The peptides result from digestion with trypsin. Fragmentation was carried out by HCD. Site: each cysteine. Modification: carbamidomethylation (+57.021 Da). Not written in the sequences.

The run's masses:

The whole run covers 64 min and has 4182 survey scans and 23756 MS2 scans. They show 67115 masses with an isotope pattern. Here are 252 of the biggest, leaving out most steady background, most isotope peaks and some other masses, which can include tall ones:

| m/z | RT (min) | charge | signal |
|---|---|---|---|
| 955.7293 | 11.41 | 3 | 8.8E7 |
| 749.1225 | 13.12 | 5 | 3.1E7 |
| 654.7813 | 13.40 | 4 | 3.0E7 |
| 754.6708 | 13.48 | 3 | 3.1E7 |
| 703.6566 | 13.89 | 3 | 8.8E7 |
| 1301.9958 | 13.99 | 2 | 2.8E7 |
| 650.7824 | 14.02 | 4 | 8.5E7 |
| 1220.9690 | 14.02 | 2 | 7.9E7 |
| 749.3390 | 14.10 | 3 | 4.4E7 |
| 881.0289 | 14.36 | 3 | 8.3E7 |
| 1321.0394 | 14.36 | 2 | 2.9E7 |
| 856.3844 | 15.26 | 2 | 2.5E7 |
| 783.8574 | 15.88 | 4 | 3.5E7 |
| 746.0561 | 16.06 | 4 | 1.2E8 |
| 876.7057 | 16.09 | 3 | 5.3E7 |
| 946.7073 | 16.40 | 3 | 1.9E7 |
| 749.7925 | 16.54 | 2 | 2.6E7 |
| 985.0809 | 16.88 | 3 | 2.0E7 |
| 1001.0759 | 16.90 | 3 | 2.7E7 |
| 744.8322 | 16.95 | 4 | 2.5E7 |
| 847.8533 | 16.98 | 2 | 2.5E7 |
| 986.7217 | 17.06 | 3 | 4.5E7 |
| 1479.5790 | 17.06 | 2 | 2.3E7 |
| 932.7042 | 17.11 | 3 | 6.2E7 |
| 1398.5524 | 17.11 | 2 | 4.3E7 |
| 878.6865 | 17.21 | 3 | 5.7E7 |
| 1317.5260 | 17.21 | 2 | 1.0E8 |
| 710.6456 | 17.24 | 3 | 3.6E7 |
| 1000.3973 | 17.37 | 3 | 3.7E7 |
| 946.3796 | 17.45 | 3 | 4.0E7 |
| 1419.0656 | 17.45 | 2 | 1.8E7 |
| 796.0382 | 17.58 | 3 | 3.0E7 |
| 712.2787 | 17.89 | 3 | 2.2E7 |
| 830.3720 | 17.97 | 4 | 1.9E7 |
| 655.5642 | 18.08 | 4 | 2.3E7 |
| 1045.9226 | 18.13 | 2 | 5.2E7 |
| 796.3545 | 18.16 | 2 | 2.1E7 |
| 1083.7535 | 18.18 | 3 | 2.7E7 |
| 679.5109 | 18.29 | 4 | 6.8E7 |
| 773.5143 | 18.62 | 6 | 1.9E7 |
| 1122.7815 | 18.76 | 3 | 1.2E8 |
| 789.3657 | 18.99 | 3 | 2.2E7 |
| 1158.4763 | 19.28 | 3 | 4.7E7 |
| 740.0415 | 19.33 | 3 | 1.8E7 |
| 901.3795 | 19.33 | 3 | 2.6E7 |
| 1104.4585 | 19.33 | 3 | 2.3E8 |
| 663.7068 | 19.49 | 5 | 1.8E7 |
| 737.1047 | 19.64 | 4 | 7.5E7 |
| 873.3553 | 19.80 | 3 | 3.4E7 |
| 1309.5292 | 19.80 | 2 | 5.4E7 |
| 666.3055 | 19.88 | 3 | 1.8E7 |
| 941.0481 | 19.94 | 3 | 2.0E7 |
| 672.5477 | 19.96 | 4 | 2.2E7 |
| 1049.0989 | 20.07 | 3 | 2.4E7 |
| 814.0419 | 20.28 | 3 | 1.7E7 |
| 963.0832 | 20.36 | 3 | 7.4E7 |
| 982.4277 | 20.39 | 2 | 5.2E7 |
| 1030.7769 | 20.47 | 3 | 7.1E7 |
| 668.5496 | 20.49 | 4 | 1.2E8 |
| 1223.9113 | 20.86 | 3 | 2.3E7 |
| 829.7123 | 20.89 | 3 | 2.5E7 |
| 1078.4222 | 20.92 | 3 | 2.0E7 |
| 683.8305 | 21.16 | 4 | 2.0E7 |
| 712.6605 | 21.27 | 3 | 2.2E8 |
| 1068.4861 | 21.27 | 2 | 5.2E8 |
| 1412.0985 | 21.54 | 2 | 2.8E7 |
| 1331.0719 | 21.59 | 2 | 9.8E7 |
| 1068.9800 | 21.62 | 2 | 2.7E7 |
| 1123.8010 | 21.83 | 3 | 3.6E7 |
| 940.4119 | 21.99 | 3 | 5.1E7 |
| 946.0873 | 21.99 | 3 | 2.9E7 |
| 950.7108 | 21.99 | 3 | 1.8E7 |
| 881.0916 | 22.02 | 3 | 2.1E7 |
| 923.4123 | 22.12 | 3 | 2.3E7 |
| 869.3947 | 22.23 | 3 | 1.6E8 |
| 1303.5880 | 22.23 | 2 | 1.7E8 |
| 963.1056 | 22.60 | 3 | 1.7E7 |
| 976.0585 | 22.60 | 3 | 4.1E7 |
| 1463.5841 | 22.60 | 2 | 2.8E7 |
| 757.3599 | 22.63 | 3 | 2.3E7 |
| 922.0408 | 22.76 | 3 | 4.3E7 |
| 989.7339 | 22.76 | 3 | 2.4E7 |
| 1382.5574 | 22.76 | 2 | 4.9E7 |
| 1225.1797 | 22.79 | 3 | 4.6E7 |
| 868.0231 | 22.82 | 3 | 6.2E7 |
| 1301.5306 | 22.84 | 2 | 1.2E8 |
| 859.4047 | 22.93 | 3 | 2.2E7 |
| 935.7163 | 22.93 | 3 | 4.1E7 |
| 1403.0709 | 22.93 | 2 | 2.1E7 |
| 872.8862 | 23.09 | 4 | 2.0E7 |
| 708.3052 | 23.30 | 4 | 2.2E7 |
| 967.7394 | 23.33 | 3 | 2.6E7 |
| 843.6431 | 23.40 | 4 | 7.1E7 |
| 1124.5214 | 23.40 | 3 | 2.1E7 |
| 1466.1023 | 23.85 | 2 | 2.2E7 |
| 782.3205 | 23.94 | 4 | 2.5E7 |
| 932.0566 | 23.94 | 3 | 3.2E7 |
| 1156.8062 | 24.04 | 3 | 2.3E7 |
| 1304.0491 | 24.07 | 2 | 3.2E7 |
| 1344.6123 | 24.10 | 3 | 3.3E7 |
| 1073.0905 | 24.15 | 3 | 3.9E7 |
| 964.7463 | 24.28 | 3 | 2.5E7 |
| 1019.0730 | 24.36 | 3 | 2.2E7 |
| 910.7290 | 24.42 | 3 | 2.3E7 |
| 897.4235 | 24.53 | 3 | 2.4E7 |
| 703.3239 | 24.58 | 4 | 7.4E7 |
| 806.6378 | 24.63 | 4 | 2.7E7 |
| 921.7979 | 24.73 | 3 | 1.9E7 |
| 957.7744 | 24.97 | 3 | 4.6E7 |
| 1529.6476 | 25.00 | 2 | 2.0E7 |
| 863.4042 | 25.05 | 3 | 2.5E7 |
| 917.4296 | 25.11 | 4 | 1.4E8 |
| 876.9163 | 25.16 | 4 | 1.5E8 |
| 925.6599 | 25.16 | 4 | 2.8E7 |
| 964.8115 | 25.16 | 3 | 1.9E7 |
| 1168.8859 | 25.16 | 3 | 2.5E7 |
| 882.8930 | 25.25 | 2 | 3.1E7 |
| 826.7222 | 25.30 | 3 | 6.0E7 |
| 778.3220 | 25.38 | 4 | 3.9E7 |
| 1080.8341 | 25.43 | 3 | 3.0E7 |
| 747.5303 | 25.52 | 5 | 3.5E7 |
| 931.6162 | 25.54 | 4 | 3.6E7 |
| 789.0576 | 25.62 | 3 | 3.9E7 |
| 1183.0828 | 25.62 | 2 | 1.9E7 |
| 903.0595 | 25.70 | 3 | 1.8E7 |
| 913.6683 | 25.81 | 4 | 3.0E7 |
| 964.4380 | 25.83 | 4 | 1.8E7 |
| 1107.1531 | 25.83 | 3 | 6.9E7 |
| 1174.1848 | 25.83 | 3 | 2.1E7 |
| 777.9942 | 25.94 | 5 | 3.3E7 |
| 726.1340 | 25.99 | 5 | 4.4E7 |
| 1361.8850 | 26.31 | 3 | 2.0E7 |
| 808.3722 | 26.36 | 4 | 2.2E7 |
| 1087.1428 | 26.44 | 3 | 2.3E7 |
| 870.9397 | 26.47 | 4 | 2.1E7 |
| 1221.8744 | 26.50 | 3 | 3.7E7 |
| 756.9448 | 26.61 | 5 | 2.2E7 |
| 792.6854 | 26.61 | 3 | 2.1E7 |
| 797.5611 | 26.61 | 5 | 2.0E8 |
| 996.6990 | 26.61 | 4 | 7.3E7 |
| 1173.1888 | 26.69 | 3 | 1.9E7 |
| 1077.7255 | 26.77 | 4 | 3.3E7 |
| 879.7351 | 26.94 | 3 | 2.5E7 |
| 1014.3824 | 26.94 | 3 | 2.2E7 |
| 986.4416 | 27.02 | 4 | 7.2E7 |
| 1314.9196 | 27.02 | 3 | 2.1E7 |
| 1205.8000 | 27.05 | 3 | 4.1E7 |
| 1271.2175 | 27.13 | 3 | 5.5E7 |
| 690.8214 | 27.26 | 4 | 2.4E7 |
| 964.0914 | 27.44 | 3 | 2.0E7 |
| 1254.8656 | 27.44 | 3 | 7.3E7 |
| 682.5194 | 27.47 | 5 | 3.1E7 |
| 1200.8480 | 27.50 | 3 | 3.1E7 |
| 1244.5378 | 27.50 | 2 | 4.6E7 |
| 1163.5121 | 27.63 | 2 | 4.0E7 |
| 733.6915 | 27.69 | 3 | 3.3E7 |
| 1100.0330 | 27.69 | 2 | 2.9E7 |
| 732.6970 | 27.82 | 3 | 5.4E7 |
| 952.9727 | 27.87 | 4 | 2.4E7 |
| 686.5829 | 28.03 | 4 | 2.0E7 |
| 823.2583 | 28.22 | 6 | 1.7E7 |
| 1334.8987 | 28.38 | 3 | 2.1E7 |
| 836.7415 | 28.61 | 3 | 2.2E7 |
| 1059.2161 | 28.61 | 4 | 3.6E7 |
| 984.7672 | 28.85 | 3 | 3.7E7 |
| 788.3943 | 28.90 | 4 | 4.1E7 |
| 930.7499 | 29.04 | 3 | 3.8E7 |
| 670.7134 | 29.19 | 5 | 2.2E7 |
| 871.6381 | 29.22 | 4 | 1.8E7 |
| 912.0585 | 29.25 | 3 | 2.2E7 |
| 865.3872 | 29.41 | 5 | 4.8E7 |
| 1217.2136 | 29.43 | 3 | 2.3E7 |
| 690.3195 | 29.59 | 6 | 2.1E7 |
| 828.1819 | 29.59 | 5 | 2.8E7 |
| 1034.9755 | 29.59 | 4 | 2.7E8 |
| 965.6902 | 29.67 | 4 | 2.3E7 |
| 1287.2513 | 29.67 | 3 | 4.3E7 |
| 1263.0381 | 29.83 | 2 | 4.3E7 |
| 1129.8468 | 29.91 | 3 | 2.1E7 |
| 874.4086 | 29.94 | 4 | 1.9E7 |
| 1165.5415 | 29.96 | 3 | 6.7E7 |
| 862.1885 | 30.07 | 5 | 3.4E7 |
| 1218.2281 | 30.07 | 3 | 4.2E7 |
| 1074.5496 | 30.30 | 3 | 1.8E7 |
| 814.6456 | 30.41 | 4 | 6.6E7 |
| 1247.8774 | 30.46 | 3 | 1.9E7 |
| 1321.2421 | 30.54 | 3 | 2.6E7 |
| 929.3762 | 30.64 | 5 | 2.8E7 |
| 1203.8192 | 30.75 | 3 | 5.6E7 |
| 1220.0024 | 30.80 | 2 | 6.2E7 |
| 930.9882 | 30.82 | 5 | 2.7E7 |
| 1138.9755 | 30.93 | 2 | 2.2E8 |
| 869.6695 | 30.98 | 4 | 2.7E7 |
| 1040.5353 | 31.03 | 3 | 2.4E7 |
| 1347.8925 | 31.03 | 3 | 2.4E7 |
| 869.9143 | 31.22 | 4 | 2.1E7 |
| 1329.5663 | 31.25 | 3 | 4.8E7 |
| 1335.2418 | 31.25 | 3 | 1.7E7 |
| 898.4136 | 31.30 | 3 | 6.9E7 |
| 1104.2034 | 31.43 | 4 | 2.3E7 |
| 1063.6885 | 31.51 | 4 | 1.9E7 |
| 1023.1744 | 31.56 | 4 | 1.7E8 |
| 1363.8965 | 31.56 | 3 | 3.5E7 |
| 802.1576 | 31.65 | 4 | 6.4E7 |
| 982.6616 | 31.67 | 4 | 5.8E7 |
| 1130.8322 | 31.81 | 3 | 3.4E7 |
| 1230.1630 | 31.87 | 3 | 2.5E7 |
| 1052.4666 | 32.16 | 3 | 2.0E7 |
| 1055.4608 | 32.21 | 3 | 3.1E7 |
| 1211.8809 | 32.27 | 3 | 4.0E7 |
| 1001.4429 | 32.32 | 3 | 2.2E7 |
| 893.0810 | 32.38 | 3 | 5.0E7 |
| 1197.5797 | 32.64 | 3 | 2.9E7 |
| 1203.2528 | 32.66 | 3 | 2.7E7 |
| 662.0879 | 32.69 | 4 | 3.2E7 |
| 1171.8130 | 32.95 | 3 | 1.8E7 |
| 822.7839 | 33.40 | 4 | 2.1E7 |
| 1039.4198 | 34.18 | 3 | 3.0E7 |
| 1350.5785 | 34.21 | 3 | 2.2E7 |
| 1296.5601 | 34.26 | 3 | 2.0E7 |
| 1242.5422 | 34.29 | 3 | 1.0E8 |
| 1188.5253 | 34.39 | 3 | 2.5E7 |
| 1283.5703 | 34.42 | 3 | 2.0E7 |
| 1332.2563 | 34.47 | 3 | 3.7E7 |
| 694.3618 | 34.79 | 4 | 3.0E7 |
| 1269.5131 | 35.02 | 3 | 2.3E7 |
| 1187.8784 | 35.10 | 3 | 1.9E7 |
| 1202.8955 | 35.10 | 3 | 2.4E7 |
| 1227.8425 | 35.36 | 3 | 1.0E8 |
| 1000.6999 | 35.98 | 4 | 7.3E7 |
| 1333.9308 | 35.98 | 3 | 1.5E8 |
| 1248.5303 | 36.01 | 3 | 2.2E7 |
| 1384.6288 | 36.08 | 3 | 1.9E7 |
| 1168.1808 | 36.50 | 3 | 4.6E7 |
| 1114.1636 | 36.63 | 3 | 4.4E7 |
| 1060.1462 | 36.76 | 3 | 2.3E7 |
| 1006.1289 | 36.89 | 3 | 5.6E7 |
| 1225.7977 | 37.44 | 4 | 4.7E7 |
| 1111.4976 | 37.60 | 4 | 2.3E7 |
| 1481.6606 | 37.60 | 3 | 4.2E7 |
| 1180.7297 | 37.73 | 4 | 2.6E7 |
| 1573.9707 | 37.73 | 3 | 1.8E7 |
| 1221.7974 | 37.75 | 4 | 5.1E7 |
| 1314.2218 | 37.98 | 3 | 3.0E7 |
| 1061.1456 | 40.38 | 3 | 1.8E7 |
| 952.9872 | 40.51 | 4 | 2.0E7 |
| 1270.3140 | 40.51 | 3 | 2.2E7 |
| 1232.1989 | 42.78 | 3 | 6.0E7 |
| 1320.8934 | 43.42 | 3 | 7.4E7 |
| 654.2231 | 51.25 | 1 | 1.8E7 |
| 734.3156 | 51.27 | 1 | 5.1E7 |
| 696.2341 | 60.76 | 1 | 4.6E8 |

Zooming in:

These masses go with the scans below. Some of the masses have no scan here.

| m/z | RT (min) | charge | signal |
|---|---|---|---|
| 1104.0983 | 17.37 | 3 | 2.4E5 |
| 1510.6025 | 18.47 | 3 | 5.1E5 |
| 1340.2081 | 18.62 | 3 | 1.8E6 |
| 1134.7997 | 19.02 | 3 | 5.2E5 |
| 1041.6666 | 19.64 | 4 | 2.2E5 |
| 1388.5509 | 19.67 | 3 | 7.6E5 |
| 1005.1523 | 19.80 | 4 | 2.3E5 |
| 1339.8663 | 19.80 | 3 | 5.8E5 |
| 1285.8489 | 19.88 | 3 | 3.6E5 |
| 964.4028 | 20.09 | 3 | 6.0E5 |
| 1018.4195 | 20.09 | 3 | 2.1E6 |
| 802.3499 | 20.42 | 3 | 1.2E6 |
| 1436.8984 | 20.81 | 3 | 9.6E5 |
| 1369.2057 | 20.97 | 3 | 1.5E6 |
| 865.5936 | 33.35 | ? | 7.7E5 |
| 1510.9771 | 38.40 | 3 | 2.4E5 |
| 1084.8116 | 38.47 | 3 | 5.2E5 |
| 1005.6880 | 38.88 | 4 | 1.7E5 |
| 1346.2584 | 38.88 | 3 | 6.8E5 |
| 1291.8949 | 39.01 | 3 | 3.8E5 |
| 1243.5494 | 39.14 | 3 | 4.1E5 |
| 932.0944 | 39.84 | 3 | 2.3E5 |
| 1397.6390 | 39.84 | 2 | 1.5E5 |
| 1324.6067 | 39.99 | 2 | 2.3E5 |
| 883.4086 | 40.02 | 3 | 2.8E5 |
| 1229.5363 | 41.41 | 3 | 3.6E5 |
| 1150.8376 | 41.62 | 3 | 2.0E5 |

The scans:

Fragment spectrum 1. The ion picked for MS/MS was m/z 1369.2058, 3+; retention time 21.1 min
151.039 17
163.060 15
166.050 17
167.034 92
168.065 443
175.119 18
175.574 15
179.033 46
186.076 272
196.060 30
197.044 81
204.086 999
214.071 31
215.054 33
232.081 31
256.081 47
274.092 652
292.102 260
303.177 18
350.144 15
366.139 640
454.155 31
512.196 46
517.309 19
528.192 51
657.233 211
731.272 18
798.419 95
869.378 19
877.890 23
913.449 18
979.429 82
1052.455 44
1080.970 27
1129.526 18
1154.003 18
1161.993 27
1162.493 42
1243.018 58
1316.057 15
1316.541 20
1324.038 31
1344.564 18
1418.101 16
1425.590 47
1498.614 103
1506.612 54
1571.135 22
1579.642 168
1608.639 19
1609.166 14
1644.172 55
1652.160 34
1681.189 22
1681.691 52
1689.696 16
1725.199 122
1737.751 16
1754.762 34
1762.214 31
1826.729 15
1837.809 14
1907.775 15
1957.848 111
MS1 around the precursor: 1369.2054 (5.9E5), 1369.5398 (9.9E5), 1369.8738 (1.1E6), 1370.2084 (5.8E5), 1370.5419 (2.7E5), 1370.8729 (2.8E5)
Proposed peptides:
1. GYYN[Glycan:HexNAc4Hex5Fuc1NeuAc2]QSEDGSHTLQR (90%)
Identified fragments:
  168.065 oxonium HexNAc-2H2O
  175.119 y1
  186.076 oxonium HexNAc-H2O
  204.086 oxonium HexNAc
  274.092 oxonium NeuAc-H2O
  292.102 oxonium NeuAc
  303.177 y2
  366.139 oxonium HexHexNAc
  512.196 oxonium HexHexNAcFuc
  517.309 y4
  528.192 oxonium Hex2HexNAc
  657.233 oxonium HexHexNAcNeuAc
  798.419 y7
  877.890 Y0(2+)
  913.449 y8
  979.429 Y1(2+)
  1052.455 Y1+Fuc(2+)
  1080.970 Y2(2+)
  1129.526 y10
  1154.003 Y2+Fuc(2+)
  1161.993 Y3(2+)
  1162.493 Y3(2+) 13C
  1243.018 Y4(2+)
  1324.038 Y5(2+)
  1754.762 Y0
  1957.848 Y1

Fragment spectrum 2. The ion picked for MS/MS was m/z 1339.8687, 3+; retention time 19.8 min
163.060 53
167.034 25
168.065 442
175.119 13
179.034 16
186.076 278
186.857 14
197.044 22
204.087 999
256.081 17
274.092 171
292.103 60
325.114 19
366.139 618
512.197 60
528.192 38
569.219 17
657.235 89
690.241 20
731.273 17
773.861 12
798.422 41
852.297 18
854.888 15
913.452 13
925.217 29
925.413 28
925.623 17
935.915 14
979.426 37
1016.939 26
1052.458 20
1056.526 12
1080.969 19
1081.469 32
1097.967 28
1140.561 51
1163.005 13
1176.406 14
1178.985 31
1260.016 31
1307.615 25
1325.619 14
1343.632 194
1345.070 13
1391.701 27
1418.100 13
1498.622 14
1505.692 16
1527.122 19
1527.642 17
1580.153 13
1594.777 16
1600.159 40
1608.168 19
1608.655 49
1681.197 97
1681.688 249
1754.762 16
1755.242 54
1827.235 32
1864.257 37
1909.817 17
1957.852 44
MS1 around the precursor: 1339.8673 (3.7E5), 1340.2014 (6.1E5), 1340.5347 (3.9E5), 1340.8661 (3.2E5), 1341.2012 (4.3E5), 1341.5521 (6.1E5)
Proposed peptides:
1. GYYN[Glycan:HexNAc5Hex5Fuc1NeuAc1]QSEDGSHTLQR (90%)
Identified fragments:
  168.065 oxonium HexNAc-2H2O
  175.119 y1
  186.076 oxonium HexNAc-H2O
  204.087 oxonium HexNAc
  274.092 oxonium NeuAc-H2O
  292.103 oxonium NeuAc
  366.139 oxonium HexHexNAc
  512.197 oxonium HexHexNAcFuc
  528.192 oxonium Hex2HexNAc
  657.235 oxonium HexHexNAcNeuAc
  798.422 y7
  913.452 y8
  979.426 Y1(2+)
  1052.458 Y1+Fuc(2+)
  1080.969 Y2(2+)
  1081.469 Y2(2+) 13C
  1754.762 Y0
  1957.852 Y1

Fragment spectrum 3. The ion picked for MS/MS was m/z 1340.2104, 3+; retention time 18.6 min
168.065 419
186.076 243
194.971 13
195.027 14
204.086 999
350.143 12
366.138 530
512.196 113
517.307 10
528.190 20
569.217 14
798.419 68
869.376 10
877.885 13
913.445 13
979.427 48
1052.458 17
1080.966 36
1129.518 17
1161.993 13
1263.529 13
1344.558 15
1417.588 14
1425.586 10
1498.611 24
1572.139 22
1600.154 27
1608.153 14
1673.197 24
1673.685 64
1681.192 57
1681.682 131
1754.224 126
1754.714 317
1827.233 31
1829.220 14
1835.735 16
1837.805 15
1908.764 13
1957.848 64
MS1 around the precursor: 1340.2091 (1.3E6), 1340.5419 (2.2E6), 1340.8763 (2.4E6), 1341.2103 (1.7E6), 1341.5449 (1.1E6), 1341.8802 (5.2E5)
Proposed peptides:
1. GYYNQSEDGSHTLQR plus an N-glycan near 2264 Da; its composition is open (90%)
Identified fragments:
  168.065 oxonium HexNAc-2H2O
  186.076 oxonium HexNAc-H2O
  204.086 oxonium HexNAc
  366.138 oxonium HexHexNAc
  512.196 oxonium HexHexNAcFuc
  517.307 y4
  528.190 oxonium Hex2HexNAc
  798.419 y7
  877.885 Y0(2+)
  913.445 y8
  979.427 Y1(2+)
  1052.458 Y1+Fuc(2+)
  1080.966 Y2(2+)
  1129.518 y10
  1161.993 Y3(2+)
  1957.848 Y1

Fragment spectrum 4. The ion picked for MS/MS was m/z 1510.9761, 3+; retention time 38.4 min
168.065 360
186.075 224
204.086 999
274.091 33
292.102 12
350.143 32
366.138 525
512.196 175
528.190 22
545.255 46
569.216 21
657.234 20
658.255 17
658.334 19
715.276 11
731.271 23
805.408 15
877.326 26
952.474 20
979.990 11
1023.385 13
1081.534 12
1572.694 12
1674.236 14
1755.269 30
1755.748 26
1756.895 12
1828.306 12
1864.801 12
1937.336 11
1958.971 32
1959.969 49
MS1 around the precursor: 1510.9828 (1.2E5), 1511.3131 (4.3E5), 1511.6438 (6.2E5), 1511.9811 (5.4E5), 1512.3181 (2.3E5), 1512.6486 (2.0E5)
Proposed peptides: no reliable match

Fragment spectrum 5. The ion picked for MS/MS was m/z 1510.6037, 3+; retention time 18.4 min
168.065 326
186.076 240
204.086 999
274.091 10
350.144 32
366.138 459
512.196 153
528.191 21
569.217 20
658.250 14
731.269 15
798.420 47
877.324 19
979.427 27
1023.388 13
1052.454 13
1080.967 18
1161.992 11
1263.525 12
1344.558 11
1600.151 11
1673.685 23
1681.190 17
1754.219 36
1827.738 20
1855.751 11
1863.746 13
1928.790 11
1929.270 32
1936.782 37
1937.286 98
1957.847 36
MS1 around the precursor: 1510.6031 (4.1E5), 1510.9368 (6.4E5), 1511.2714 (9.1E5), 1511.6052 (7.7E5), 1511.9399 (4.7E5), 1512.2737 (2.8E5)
Proposed peptides: not identified

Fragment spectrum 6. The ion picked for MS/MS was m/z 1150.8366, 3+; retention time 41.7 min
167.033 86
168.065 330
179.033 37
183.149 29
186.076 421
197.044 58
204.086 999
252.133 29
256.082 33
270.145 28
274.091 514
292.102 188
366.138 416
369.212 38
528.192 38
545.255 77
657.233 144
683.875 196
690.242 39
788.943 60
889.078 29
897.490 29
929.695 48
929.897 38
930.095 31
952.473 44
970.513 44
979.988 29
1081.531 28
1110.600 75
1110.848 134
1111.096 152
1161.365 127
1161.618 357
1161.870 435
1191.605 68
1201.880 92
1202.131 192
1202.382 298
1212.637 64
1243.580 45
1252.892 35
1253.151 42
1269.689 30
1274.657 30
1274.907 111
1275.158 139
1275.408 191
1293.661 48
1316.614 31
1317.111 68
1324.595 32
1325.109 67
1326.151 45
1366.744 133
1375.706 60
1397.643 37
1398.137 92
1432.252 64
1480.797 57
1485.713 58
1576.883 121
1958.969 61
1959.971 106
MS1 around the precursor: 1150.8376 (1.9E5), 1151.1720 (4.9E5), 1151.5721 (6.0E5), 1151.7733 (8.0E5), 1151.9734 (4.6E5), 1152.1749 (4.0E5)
Proposed peptides: no reliable match

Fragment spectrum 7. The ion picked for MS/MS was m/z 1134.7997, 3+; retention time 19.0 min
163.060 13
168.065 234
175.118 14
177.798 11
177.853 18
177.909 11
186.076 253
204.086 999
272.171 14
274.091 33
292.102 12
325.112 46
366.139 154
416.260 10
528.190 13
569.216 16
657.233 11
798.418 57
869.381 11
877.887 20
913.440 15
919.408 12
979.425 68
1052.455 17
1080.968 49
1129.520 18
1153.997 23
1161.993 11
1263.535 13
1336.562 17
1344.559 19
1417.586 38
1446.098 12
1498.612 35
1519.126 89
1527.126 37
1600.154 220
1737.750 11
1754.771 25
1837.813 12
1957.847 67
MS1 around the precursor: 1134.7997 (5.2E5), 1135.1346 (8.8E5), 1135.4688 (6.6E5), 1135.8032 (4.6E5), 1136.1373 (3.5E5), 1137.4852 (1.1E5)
Proposed peptides:
1. GYYNQSEDGSHTLQR with an N-glycan of about 1648 Da, composition not settled (90%)
Identified fragments:
  168.065 oxonium HexNAc-2H2O
  175.118 y1
  186.076 oxonium HexNAc-H2O
  204.086 oxonium HexNAc
  366.139 oxonium HexHexNAc
  416.260 y3
  528.190 oxonium Hex2HexNAc
  798.418 y7
  877.887 Y0(2+)
  913.440 y8
  979.425 Y1(2+)
  1052.455 Y1+Fuc(2+)
  1080.968 Y2(2+)
  1129.520 y10
  1153.997 Y2+Fuc(2+)
  1161.993 Y3(2+)
  1754.771 Y0
  1957.847 Y1

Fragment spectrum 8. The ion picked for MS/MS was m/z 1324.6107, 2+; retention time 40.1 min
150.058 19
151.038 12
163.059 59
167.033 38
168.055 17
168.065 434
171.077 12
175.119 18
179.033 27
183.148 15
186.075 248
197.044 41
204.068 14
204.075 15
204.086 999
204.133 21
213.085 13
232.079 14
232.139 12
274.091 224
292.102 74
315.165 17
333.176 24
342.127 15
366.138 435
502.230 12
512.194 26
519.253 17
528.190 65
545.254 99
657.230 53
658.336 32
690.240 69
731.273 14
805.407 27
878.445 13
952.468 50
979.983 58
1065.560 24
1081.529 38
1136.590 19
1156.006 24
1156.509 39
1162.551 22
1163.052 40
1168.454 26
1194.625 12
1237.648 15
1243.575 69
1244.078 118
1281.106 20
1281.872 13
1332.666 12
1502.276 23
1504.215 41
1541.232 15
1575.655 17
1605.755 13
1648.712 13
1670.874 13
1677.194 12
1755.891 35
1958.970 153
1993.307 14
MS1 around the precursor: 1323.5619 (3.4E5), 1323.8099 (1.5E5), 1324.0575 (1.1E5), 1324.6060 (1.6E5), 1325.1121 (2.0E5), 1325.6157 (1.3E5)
Proposed peptides:
1. YLGNATAIFFLPDEGK, glycosylated (about 892 Da of glycan, composition uncertain) (90%)
Identified fragments:
  168.065 oxonium HexNAc-2H2O
  186.075 oxonium HexNAc-H2O
  204.086 oxonium HexNAc
  204.133 y2
  213.085 int(PD)
  315.165 y3-H2O
  333.176 y3
  342.127 int(PDE)
  366.138 oxonium HexHexNAc
  502.230 b5-NH3
  519.253 b5
  528.190 oxonium Hex2HexNAc
  545.254 y5
  658.336 y6
  805.407 y7
  878.445 Y0(2+)
  952.468 y8
  979.983 Y1(2+)
  1065.560 y9
  1081.529 b10-NH3
  1136.590 y10
  1162.551 Y3(2+)
  1163.052 Y3(2+) 13C
  1194.625 b11-NH3
  1237.648 y11
  1243.575 Y4(2+)
  1244.078 Y4(2+) 13C
  1755.891 Y0
  1958.970 Y1

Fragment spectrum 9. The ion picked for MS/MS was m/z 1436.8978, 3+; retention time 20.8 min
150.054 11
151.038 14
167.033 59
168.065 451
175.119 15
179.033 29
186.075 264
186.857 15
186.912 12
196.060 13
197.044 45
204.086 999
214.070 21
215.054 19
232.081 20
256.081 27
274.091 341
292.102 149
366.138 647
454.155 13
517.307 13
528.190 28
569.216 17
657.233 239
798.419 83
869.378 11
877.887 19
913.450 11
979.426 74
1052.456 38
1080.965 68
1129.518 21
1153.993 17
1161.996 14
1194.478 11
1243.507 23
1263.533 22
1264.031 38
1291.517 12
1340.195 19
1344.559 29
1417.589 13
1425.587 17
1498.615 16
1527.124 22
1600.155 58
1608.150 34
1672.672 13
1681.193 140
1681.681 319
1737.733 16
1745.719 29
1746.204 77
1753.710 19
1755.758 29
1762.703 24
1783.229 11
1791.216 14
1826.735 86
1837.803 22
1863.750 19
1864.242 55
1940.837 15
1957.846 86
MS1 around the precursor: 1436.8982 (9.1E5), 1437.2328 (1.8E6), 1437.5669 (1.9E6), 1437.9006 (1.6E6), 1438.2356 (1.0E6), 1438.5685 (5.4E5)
Proposed peptides:
1. GYYN[Glycan:HexNAc5Hex5Fuc1NeuAc2]QSEDGSHTLQR (90%)
Identified fragments:
  168.065 oxonium HexNAc-2H2O
  175.119 y1
  186.075 oxonium HexNAc-H2O
  204.086 oxonium HexNAc
  274.091 oxonium NeuAc-H2O
  292.102 oxonium NeuAc
  366.138 oxonium HexHexNAc
  517.307 y4
  528.190 oxonium Hex2HexNAc
  657.233 oxonium HexHexNAcNeuAc
  798.419 y7
  877.887 Y0(2+)
  913.450 y8
  979.426 Y1(2+)
  1052.456 Y1+Fuc(2+)
  1080.965 Y2(2+)
  1129.518 y10
  1153.993 Y2+Fuc(2+)
  1161.996 Y3(2+)
  1957.846 Y1

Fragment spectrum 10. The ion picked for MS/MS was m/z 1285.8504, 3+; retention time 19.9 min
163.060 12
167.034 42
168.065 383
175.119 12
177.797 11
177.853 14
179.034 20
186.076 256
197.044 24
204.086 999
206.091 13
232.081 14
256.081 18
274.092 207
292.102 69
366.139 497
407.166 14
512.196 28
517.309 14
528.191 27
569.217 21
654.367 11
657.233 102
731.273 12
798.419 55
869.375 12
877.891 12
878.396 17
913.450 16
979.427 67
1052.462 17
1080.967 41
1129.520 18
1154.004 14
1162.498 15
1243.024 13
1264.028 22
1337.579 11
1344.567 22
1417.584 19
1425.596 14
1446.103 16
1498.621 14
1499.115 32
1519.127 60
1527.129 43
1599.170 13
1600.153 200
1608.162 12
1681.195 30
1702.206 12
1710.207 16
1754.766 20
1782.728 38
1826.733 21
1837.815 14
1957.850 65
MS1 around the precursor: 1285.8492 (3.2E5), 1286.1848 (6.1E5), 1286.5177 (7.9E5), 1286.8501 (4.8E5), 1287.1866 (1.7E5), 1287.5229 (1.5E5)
Proposed peptides:
1. GYYN[Glycan:HexNAc5Hex4Fuc1NeuAc1]QSEDGSHTLQR (90%)
Identified fragments:
  168.065 oxonium HexNAc-2H2O
  175.119 y1
  186.076 oxonium HexNAc-H2O
  204.086 oxonium HexNAc
  274.092 oxonium NeuAc-H2O
  292.102 oxonium NeuAc
  366.139 oxonium HexHexNAc
  512.196 oxonium HexHexNAcFuc
  517.309 y4
  528.191 oxonium Hex2HexNAc
  654.367 y5
  657.233 oxonium HexHexNAcNeuAc
  798.419 y7
  877.891 Y0(2+)
  878.396 Y0(2+) 13C
  913.450 y8
  979.427 Y1(2+)
  1052.462 Y1+Fuc(2+)
  1080.967 Y2(2+)
  1129.520 y10
  1154.004 Y2+Fuc(2+)
  1243.024 Y4(2+)
  1754.766 Y0
  1957.850 Y1

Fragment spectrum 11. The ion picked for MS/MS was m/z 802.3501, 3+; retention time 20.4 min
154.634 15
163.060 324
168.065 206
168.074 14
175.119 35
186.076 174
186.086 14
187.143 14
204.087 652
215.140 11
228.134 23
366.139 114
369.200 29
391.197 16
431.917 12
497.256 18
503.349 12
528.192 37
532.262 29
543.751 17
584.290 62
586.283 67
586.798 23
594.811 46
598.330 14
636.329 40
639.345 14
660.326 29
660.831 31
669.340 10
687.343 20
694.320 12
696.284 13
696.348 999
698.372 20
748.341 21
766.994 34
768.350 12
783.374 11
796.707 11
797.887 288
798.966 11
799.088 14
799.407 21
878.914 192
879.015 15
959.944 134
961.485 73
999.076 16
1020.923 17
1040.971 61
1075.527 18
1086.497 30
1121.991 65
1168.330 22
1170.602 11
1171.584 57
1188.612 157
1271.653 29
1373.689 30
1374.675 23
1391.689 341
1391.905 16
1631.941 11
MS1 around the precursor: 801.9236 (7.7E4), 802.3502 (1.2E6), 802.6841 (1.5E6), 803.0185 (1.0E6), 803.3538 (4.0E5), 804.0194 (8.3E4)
Proposed peptides:
1. LN[Glycan:HexNAc2Hex5]YTLSQGHR (90%)
Identified fragments:
  168.065 oxonium HexNAc-2H2O
  175.119 y1
  186.076 oxonium HexNAc-H2O
  186.086 int(QG)
  187.143 int(TL-CO)
  204.087 oxonium HexNAc
  215.140 int(TL)
  228.134 b2
  366.139 oxonium HexHexNAc
  369.200 y3
  391.197 b3
  497.256 y4
  528.192 oxonium Hex2HexNAc
  532.262 Y2(3+)
  584.290 y5
  586.283 Y3(3+)
  594.811 Y0(2+)
  694.320 Y5(3+)
  696.348 Y1(2+)
  797.887 Y2(2+)
  878.914 Y3(2+)
  959.944 Y4(2+)
  961.485 y8
  1040.971 Y5(2+)
  1075.527 y9
  1188.612 Y0
  1391.689 Y1

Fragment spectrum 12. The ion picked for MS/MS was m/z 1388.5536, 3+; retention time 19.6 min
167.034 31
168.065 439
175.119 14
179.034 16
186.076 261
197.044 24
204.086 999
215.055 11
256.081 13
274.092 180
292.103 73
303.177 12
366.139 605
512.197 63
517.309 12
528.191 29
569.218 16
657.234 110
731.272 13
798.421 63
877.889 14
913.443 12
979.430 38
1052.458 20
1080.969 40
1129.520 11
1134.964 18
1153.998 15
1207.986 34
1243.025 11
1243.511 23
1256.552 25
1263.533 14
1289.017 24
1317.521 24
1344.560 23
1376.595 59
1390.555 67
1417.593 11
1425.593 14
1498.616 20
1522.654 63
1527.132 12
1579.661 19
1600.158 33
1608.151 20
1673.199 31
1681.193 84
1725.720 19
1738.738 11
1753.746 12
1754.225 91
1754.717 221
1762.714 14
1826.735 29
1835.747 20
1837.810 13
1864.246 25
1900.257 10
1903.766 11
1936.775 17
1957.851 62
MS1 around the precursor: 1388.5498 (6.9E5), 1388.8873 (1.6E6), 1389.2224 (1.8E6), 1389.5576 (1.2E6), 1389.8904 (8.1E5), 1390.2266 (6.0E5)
Proposed peptides:
1. GYYNQSEDGSHTLQR, glycosylated (about 2409 Da of glycan, composition uncertain) (90%)
Identified fragments:
  168.065 oxonium HexNAc-2H2O
  175.119 y1
  186.076 oxonium HexNAc-H2O
  204.086 oxonium HexNAc
  274.092 oxonium NeuAc-H2O
  292.103 oxonium NeuAc
  303.177 y2
  366.139 oxonium HexHexNAc
  512.197 oxonium HexHexNAcFuc
  517.309 y4
  528.191 oxonium Hex2HexNAc
  657.234 oxonium HexHexNAcNeuAc
  798.421 y7
  877.889 Y0(2+)
  913.443 y8
  979.430 Y1(2+)
  1052.458 Y1+Fuc(2+)
  1080.969 Y2(2+)
  1129.520 y10
  1153.998 Y2+Fuc(2+)
  1243.025 Y4(2+)
  1957.851 Y1

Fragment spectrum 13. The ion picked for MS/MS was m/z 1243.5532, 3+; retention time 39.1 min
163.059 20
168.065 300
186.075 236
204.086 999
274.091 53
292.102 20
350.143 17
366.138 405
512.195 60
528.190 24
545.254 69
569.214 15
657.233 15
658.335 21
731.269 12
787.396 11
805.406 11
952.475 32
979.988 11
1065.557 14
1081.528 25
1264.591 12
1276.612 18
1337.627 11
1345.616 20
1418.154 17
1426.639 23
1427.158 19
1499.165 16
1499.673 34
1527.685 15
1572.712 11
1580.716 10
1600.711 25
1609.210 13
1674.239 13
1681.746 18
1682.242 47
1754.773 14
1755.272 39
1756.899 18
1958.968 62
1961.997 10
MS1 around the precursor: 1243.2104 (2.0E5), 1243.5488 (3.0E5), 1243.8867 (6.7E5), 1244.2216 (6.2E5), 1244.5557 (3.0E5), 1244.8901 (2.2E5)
Proposed peptides: not identified

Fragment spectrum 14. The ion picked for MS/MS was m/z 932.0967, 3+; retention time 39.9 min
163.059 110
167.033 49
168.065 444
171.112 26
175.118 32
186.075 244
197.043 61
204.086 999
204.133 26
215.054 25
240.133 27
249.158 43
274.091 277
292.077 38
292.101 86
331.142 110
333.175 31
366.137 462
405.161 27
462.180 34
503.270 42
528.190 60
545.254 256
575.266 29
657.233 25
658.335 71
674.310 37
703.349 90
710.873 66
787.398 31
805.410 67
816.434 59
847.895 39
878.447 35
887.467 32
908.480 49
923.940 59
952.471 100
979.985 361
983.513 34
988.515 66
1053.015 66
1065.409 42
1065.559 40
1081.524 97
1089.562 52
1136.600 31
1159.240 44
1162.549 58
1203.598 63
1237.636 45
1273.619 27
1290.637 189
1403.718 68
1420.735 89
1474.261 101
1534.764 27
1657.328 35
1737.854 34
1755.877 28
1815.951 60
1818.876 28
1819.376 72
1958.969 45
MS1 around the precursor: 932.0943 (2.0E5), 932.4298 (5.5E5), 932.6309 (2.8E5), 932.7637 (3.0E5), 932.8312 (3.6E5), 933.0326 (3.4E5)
Proposed peptides:
1. YLGNATAIFFLPDEGK, glycosylated (about 1038 Da of glycan, composition uncertain) (90%)
Identified fragments:
  168.065 oxonium HexNAc-2H2O
  171.112 int(LG)
  186.075 oxonium HexNAc-H2O
  204.086 oxonium HexNAc
  204.133 y2
  249.158 a2
  333.175 y3
  366.137 oxonium HexHexNAc
  528.190 oxonium Hex2HexNAc
  545.254 y5
  658.335 y6
  674.310 b7-NH3
  703.349 y13-NH3(2+)
  787.398 b8-NH3
  805.410 y7
  878.447 Y0(2+)
  952.471 y8
  979.985 Y1(2+)
  1053.015 Y1+Fuc(2+)
  1065.559 y9
  1081.524 b10-NH3
  1136.600 y10
  1162.549 Y3(2+)
  1237.636 y11
  1534.764 b14-H2O
  1755.877 Y0
  1958.969 Y1

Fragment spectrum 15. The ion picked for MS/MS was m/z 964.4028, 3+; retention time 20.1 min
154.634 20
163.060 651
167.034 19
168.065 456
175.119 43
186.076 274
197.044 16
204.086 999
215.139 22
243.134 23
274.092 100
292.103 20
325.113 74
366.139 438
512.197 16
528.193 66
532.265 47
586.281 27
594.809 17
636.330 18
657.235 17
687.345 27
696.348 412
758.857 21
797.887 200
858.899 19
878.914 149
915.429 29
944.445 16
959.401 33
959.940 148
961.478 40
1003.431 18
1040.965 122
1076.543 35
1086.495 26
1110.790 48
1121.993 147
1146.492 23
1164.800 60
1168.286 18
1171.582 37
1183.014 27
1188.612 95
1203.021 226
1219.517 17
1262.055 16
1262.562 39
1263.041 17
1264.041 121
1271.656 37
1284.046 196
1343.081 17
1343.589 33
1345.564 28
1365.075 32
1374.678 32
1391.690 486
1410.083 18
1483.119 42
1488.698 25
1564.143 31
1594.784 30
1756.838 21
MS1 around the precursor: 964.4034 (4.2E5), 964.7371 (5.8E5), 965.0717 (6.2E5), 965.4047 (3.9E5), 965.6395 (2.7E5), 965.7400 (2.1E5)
Proposed peptides:
1. LNYTLSQGHR with an N-glycan of about 1703 Da, composition not settled (90%)
Identified fragments:
  168.065 oxonium HexNAc-2H2O
  175.119 y1
  186.076 oxonium HexNAc-H2O
  204.086 oxonium HexNAc
  215.139 int(TL)
  366.139 oxonium HexHexNAc
  528.193 oxonium Hex2HexNAc
  532.265 Y2(3+)
  586.281 Y3(3+)
  594.809 Y0(2+)
  696.348 Y1(2+)
  797.887 Y2(2+)
  878.914 Y3(2+)
  944.445 y8-NH3
  959.940 Y4(2+)
  961.478 y8
  1040.965 Y5(2+)
  1188.612 Y0
  1391.690 Y1
  1594.784 Y2
  1756.838 Y3

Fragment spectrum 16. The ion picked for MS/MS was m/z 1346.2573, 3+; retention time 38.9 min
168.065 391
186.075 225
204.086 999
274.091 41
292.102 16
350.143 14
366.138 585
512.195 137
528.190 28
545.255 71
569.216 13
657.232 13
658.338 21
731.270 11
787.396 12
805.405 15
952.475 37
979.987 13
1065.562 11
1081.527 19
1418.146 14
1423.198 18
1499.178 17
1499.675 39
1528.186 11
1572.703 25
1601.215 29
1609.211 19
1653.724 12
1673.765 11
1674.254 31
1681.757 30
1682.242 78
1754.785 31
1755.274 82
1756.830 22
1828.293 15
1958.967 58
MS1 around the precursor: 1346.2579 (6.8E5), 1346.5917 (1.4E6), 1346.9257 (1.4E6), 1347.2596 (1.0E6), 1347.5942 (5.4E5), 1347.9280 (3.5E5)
Proposed peptides: no confident match

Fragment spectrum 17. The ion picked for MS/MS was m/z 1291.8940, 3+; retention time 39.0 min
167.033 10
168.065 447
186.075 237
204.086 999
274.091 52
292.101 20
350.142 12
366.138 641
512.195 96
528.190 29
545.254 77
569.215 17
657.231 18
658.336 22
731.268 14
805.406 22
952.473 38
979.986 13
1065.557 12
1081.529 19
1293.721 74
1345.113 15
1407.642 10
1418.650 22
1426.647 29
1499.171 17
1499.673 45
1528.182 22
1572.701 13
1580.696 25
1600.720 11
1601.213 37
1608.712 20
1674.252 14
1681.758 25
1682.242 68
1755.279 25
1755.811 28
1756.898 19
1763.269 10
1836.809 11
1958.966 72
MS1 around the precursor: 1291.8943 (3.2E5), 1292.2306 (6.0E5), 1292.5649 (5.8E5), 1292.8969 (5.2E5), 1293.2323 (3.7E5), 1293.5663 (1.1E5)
Proposed peptides: unidentified

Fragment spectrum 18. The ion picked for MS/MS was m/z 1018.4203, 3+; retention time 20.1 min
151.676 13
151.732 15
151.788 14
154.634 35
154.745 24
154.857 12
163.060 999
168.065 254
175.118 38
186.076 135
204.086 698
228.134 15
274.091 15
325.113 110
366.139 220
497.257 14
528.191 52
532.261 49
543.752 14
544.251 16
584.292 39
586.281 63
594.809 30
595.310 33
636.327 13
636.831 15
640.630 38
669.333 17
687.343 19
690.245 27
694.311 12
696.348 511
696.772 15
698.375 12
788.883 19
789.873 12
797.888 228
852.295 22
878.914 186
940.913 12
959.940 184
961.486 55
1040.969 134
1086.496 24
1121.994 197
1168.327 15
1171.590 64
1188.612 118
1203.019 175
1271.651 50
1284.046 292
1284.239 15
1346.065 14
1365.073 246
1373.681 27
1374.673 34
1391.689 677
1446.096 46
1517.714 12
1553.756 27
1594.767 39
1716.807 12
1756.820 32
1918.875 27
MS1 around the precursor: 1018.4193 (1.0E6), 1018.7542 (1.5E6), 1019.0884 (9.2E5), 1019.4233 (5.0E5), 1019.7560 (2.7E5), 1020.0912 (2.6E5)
Proposed peptides:
1. LN[Glycan:HexNAc2Hex9]YTLSQGHR (90%)
Identified fragments:
  168.065 oxonium HexNAc-2H2O
  175.118 y1
  186.076 oxonium HexNAc-H2O
  204.086 oxonium HexNAc
  228.134 b2
  366.139 oxonium HexHexNAc
  497.257 y4
  528.191 oxonium Hex2HexNAc
  532.261 Y2(3+)
  584.292 y5
  586.281 Y3(3+)
  594.809 Y0(2+)
  595.310 Y0(2+) 13C
  694.311 Y5(3+)
  696.348 Y1(2+)
  797.888 Y2(2+)
  878.914 Y3(2+)
  959.940 Y4(2+)
  961.486 y8
  1040.969 Y5(2+)
  1188.612 Y0
  1391.689 Y1
  1594.767 Y2
  1756.820 Y3
  1918.875 Y4

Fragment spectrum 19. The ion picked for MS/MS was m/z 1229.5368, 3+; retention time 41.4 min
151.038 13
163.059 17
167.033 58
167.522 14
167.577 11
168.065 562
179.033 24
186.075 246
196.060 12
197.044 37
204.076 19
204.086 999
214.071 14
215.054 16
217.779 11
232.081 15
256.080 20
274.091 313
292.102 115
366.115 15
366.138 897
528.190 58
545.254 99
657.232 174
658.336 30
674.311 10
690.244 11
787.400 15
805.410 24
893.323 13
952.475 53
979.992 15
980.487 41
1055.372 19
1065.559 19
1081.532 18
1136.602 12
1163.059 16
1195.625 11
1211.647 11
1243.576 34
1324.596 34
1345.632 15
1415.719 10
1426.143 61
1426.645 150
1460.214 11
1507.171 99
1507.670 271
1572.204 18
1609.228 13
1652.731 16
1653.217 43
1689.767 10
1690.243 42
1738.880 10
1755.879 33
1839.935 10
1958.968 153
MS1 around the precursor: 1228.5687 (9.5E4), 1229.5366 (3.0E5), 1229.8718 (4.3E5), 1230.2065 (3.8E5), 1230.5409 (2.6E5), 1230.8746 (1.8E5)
Proposed peptides:
1. YLGNATAIFFLPDEGK, glycosylated (about 1931 Da of glycan, composition uncertain) (90%)
Identified fragments:
  168.065 oxonium HexNAc-2H2O
  186.075 oxonium HexNAc-H2O
  204.086 oxonium HexNAc
  366.138 oxonium HexHexNAc
  528.190 oxonium Hex2HexNAc
  545.254 y5
  658.336 y6
  674.311 b7-NH3
  787.400 b8-NH3
  805.410 y7
  952.475 y8
  979.992 Y1(2+)
  1065.559 y9
  1081.532 b10-NH3
  1136.602 y10
  1211.647 b11
  1243.576 Y4(2+)
  1324.596 Y5(2+)
  1755.879 Y0
  1958.968 Y1

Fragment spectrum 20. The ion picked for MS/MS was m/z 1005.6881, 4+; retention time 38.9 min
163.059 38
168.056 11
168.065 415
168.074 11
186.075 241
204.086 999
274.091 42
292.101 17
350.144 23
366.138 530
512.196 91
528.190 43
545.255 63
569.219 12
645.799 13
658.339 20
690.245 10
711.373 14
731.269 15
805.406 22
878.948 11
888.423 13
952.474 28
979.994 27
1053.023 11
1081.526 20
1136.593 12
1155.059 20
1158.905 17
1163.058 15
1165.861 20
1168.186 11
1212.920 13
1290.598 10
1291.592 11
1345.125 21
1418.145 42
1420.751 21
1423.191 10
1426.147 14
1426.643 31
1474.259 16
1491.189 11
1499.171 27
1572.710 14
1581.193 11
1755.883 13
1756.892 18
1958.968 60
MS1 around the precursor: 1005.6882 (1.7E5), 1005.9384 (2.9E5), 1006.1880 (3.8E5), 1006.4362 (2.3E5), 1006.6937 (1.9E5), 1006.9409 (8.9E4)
Proposed peptides:
1. YLGN[Glycan:HexNAc5Hex5Fuc1NeuAc1]ATAIFFLPDEGK isolated at M+1 (90%)
Identified fragments:
  168.065 oxonium HexNAc-2H2O
  186.075 oxonium HexNAc-H2O
  204.086 oxonium HexNAc
  274.091 oxonium NeuAc-H2O
  292.101 oxonium NeuAc
  366.138 oxonium HexHexNAc
  512.196 oxonium HexHexNAcFuc
  528.190 oxonium Hex2HexNAc
  545.255 y5
  658.339 y6
  805.406 y7
  952.474 y8
  979.994 Y1(2+)
  1053.023 Y1+Fuc(2+)
  1081.526 b10-NH3
  1136.593 y10
  1755.883 Y0
  1756.892 Y0 13C
  1958.968 Y1

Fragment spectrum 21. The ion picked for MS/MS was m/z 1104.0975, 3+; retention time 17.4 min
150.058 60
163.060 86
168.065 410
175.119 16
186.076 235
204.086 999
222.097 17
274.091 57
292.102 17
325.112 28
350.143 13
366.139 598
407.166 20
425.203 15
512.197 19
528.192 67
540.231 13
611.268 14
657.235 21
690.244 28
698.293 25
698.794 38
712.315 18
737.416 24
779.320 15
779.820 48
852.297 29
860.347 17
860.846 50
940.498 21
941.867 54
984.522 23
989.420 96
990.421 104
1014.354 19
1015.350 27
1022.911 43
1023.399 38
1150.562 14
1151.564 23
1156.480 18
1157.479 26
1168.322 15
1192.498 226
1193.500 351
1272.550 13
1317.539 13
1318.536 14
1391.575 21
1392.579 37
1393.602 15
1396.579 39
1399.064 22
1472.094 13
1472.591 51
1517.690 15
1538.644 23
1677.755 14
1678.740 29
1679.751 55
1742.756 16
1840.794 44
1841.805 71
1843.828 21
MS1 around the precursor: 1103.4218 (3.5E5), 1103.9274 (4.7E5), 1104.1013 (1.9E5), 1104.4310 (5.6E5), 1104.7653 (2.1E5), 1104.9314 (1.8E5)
Proposed peptides:
1. NYTADYDK plus an N-glycan near 2321 Da; its composition is open (90%)
Identified fragments:
  168.065 oxonium HexNAc-2H2O
  186.076 oxonium HexNAc-H2O
  204.086 oxonium HexNAc
  366.139 oxonium HexHexNAc
  425.203 y3
  512.197 oxonium HexHexNAcFuc
  528.192 oxonium Hex2HexNAc
  540.231 y4
  611.268 y5
  698.293 Y2(2+)
  698.794 Y2(2+) 13C
  712.315 y6
  779.320 Y3(2+)
  860.347 Y4(2+)
  989.420 Y0
  990.421 Y0 13C
  1192.498 Y1

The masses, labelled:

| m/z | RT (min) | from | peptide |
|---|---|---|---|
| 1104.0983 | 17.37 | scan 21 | NYTADYDK, glycosylated (about 2321 Da of glycan, composition uncertain) |
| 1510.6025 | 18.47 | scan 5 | no label |
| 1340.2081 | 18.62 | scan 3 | GYYNQSEDGSHTLQR with an N-glycan of about 2264 Da, composition not settled |
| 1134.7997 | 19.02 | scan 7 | GYYNQSEDGSHTLQR with an N-glycan of about 1648 Da, composition not settled |
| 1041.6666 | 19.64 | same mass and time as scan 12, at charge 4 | GYYNQSEDGSHTLQR with an N-glycan of about 2409 Da, composition not settled |
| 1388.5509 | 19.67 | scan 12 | GYYNQSEDGSHTLQR, glycosylated (about 2409 Da of glycan, composition uncertain) |
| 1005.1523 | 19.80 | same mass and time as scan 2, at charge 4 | GYYN[Glycan:HexNAc5Hex5Fuc1NeuAc1]QSEDGSHTLQR |
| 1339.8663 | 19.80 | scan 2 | GYYN[Glycan:HexNAc5Hex5Fuc1NeuAc1]QSEDGSHTLQR |
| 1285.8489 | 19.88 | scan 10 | GYYN[Glycan:HexNAc5Hex4Fuc1NeuAc1]QSEDGSHTLQR |
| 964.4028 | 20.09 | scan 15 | LNYTLSQGHR, glycosylated (about 1703 Da of glycan, composition uncertain) |
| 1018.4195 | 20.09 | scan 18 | LN[Glycan:HexNAc2Hex9]YTLSQGHR |
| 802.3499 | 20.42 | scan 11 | LN[Glycan:HexNAc2Hex5]YTLSQGHR |
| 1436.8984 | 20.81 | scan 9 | GYYN[Glycan:HexNAc5Hex5Fuc1NeuAc2]QSEDGSHTLQR |
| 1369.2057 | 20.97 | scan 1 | GYYN[Glycan:HexNAc4Hex5Fuc1NeuAc2]QSEDGSHTLQR |
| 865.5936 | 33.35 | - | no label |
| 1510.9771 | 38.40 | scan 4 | no label |
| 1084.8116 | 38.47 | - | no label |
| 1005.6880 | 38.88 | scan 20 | YLGN[Glycan:HexNAc5Hex5Fuc1NeuAc1]ATAIFFLPDEGK isolated at M+1 |
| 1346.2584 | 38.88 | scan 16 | no label |
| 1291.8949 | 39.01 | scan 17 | no label |
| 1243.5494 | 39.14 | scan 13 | no label |
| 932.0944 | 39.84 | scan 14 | YLGNATAIFFLPDEGK plus an N-glycan near 1038 Da; its composition is open |
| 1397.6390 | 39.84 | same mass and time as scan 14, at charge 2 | YLGNATAIFFLPDEGK, glycosylated (about 1038 Da of glycan, composition uncertain) |
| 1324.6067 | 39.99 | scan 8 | YLGNATAIFFLPDEGK carrying about 892 Da of N-glycan of unsettled composition |
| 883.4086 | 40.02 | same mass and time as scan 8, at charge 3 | YLGNATAIFFLPDEGK plus an N-glycan near 892 Da; its composition is open |
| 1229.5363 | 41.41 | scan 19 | YLGNATAIFFLPDEGK with an N-glycan of about 1931 Da, composition not settled |
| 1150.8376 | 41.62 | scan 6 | no label |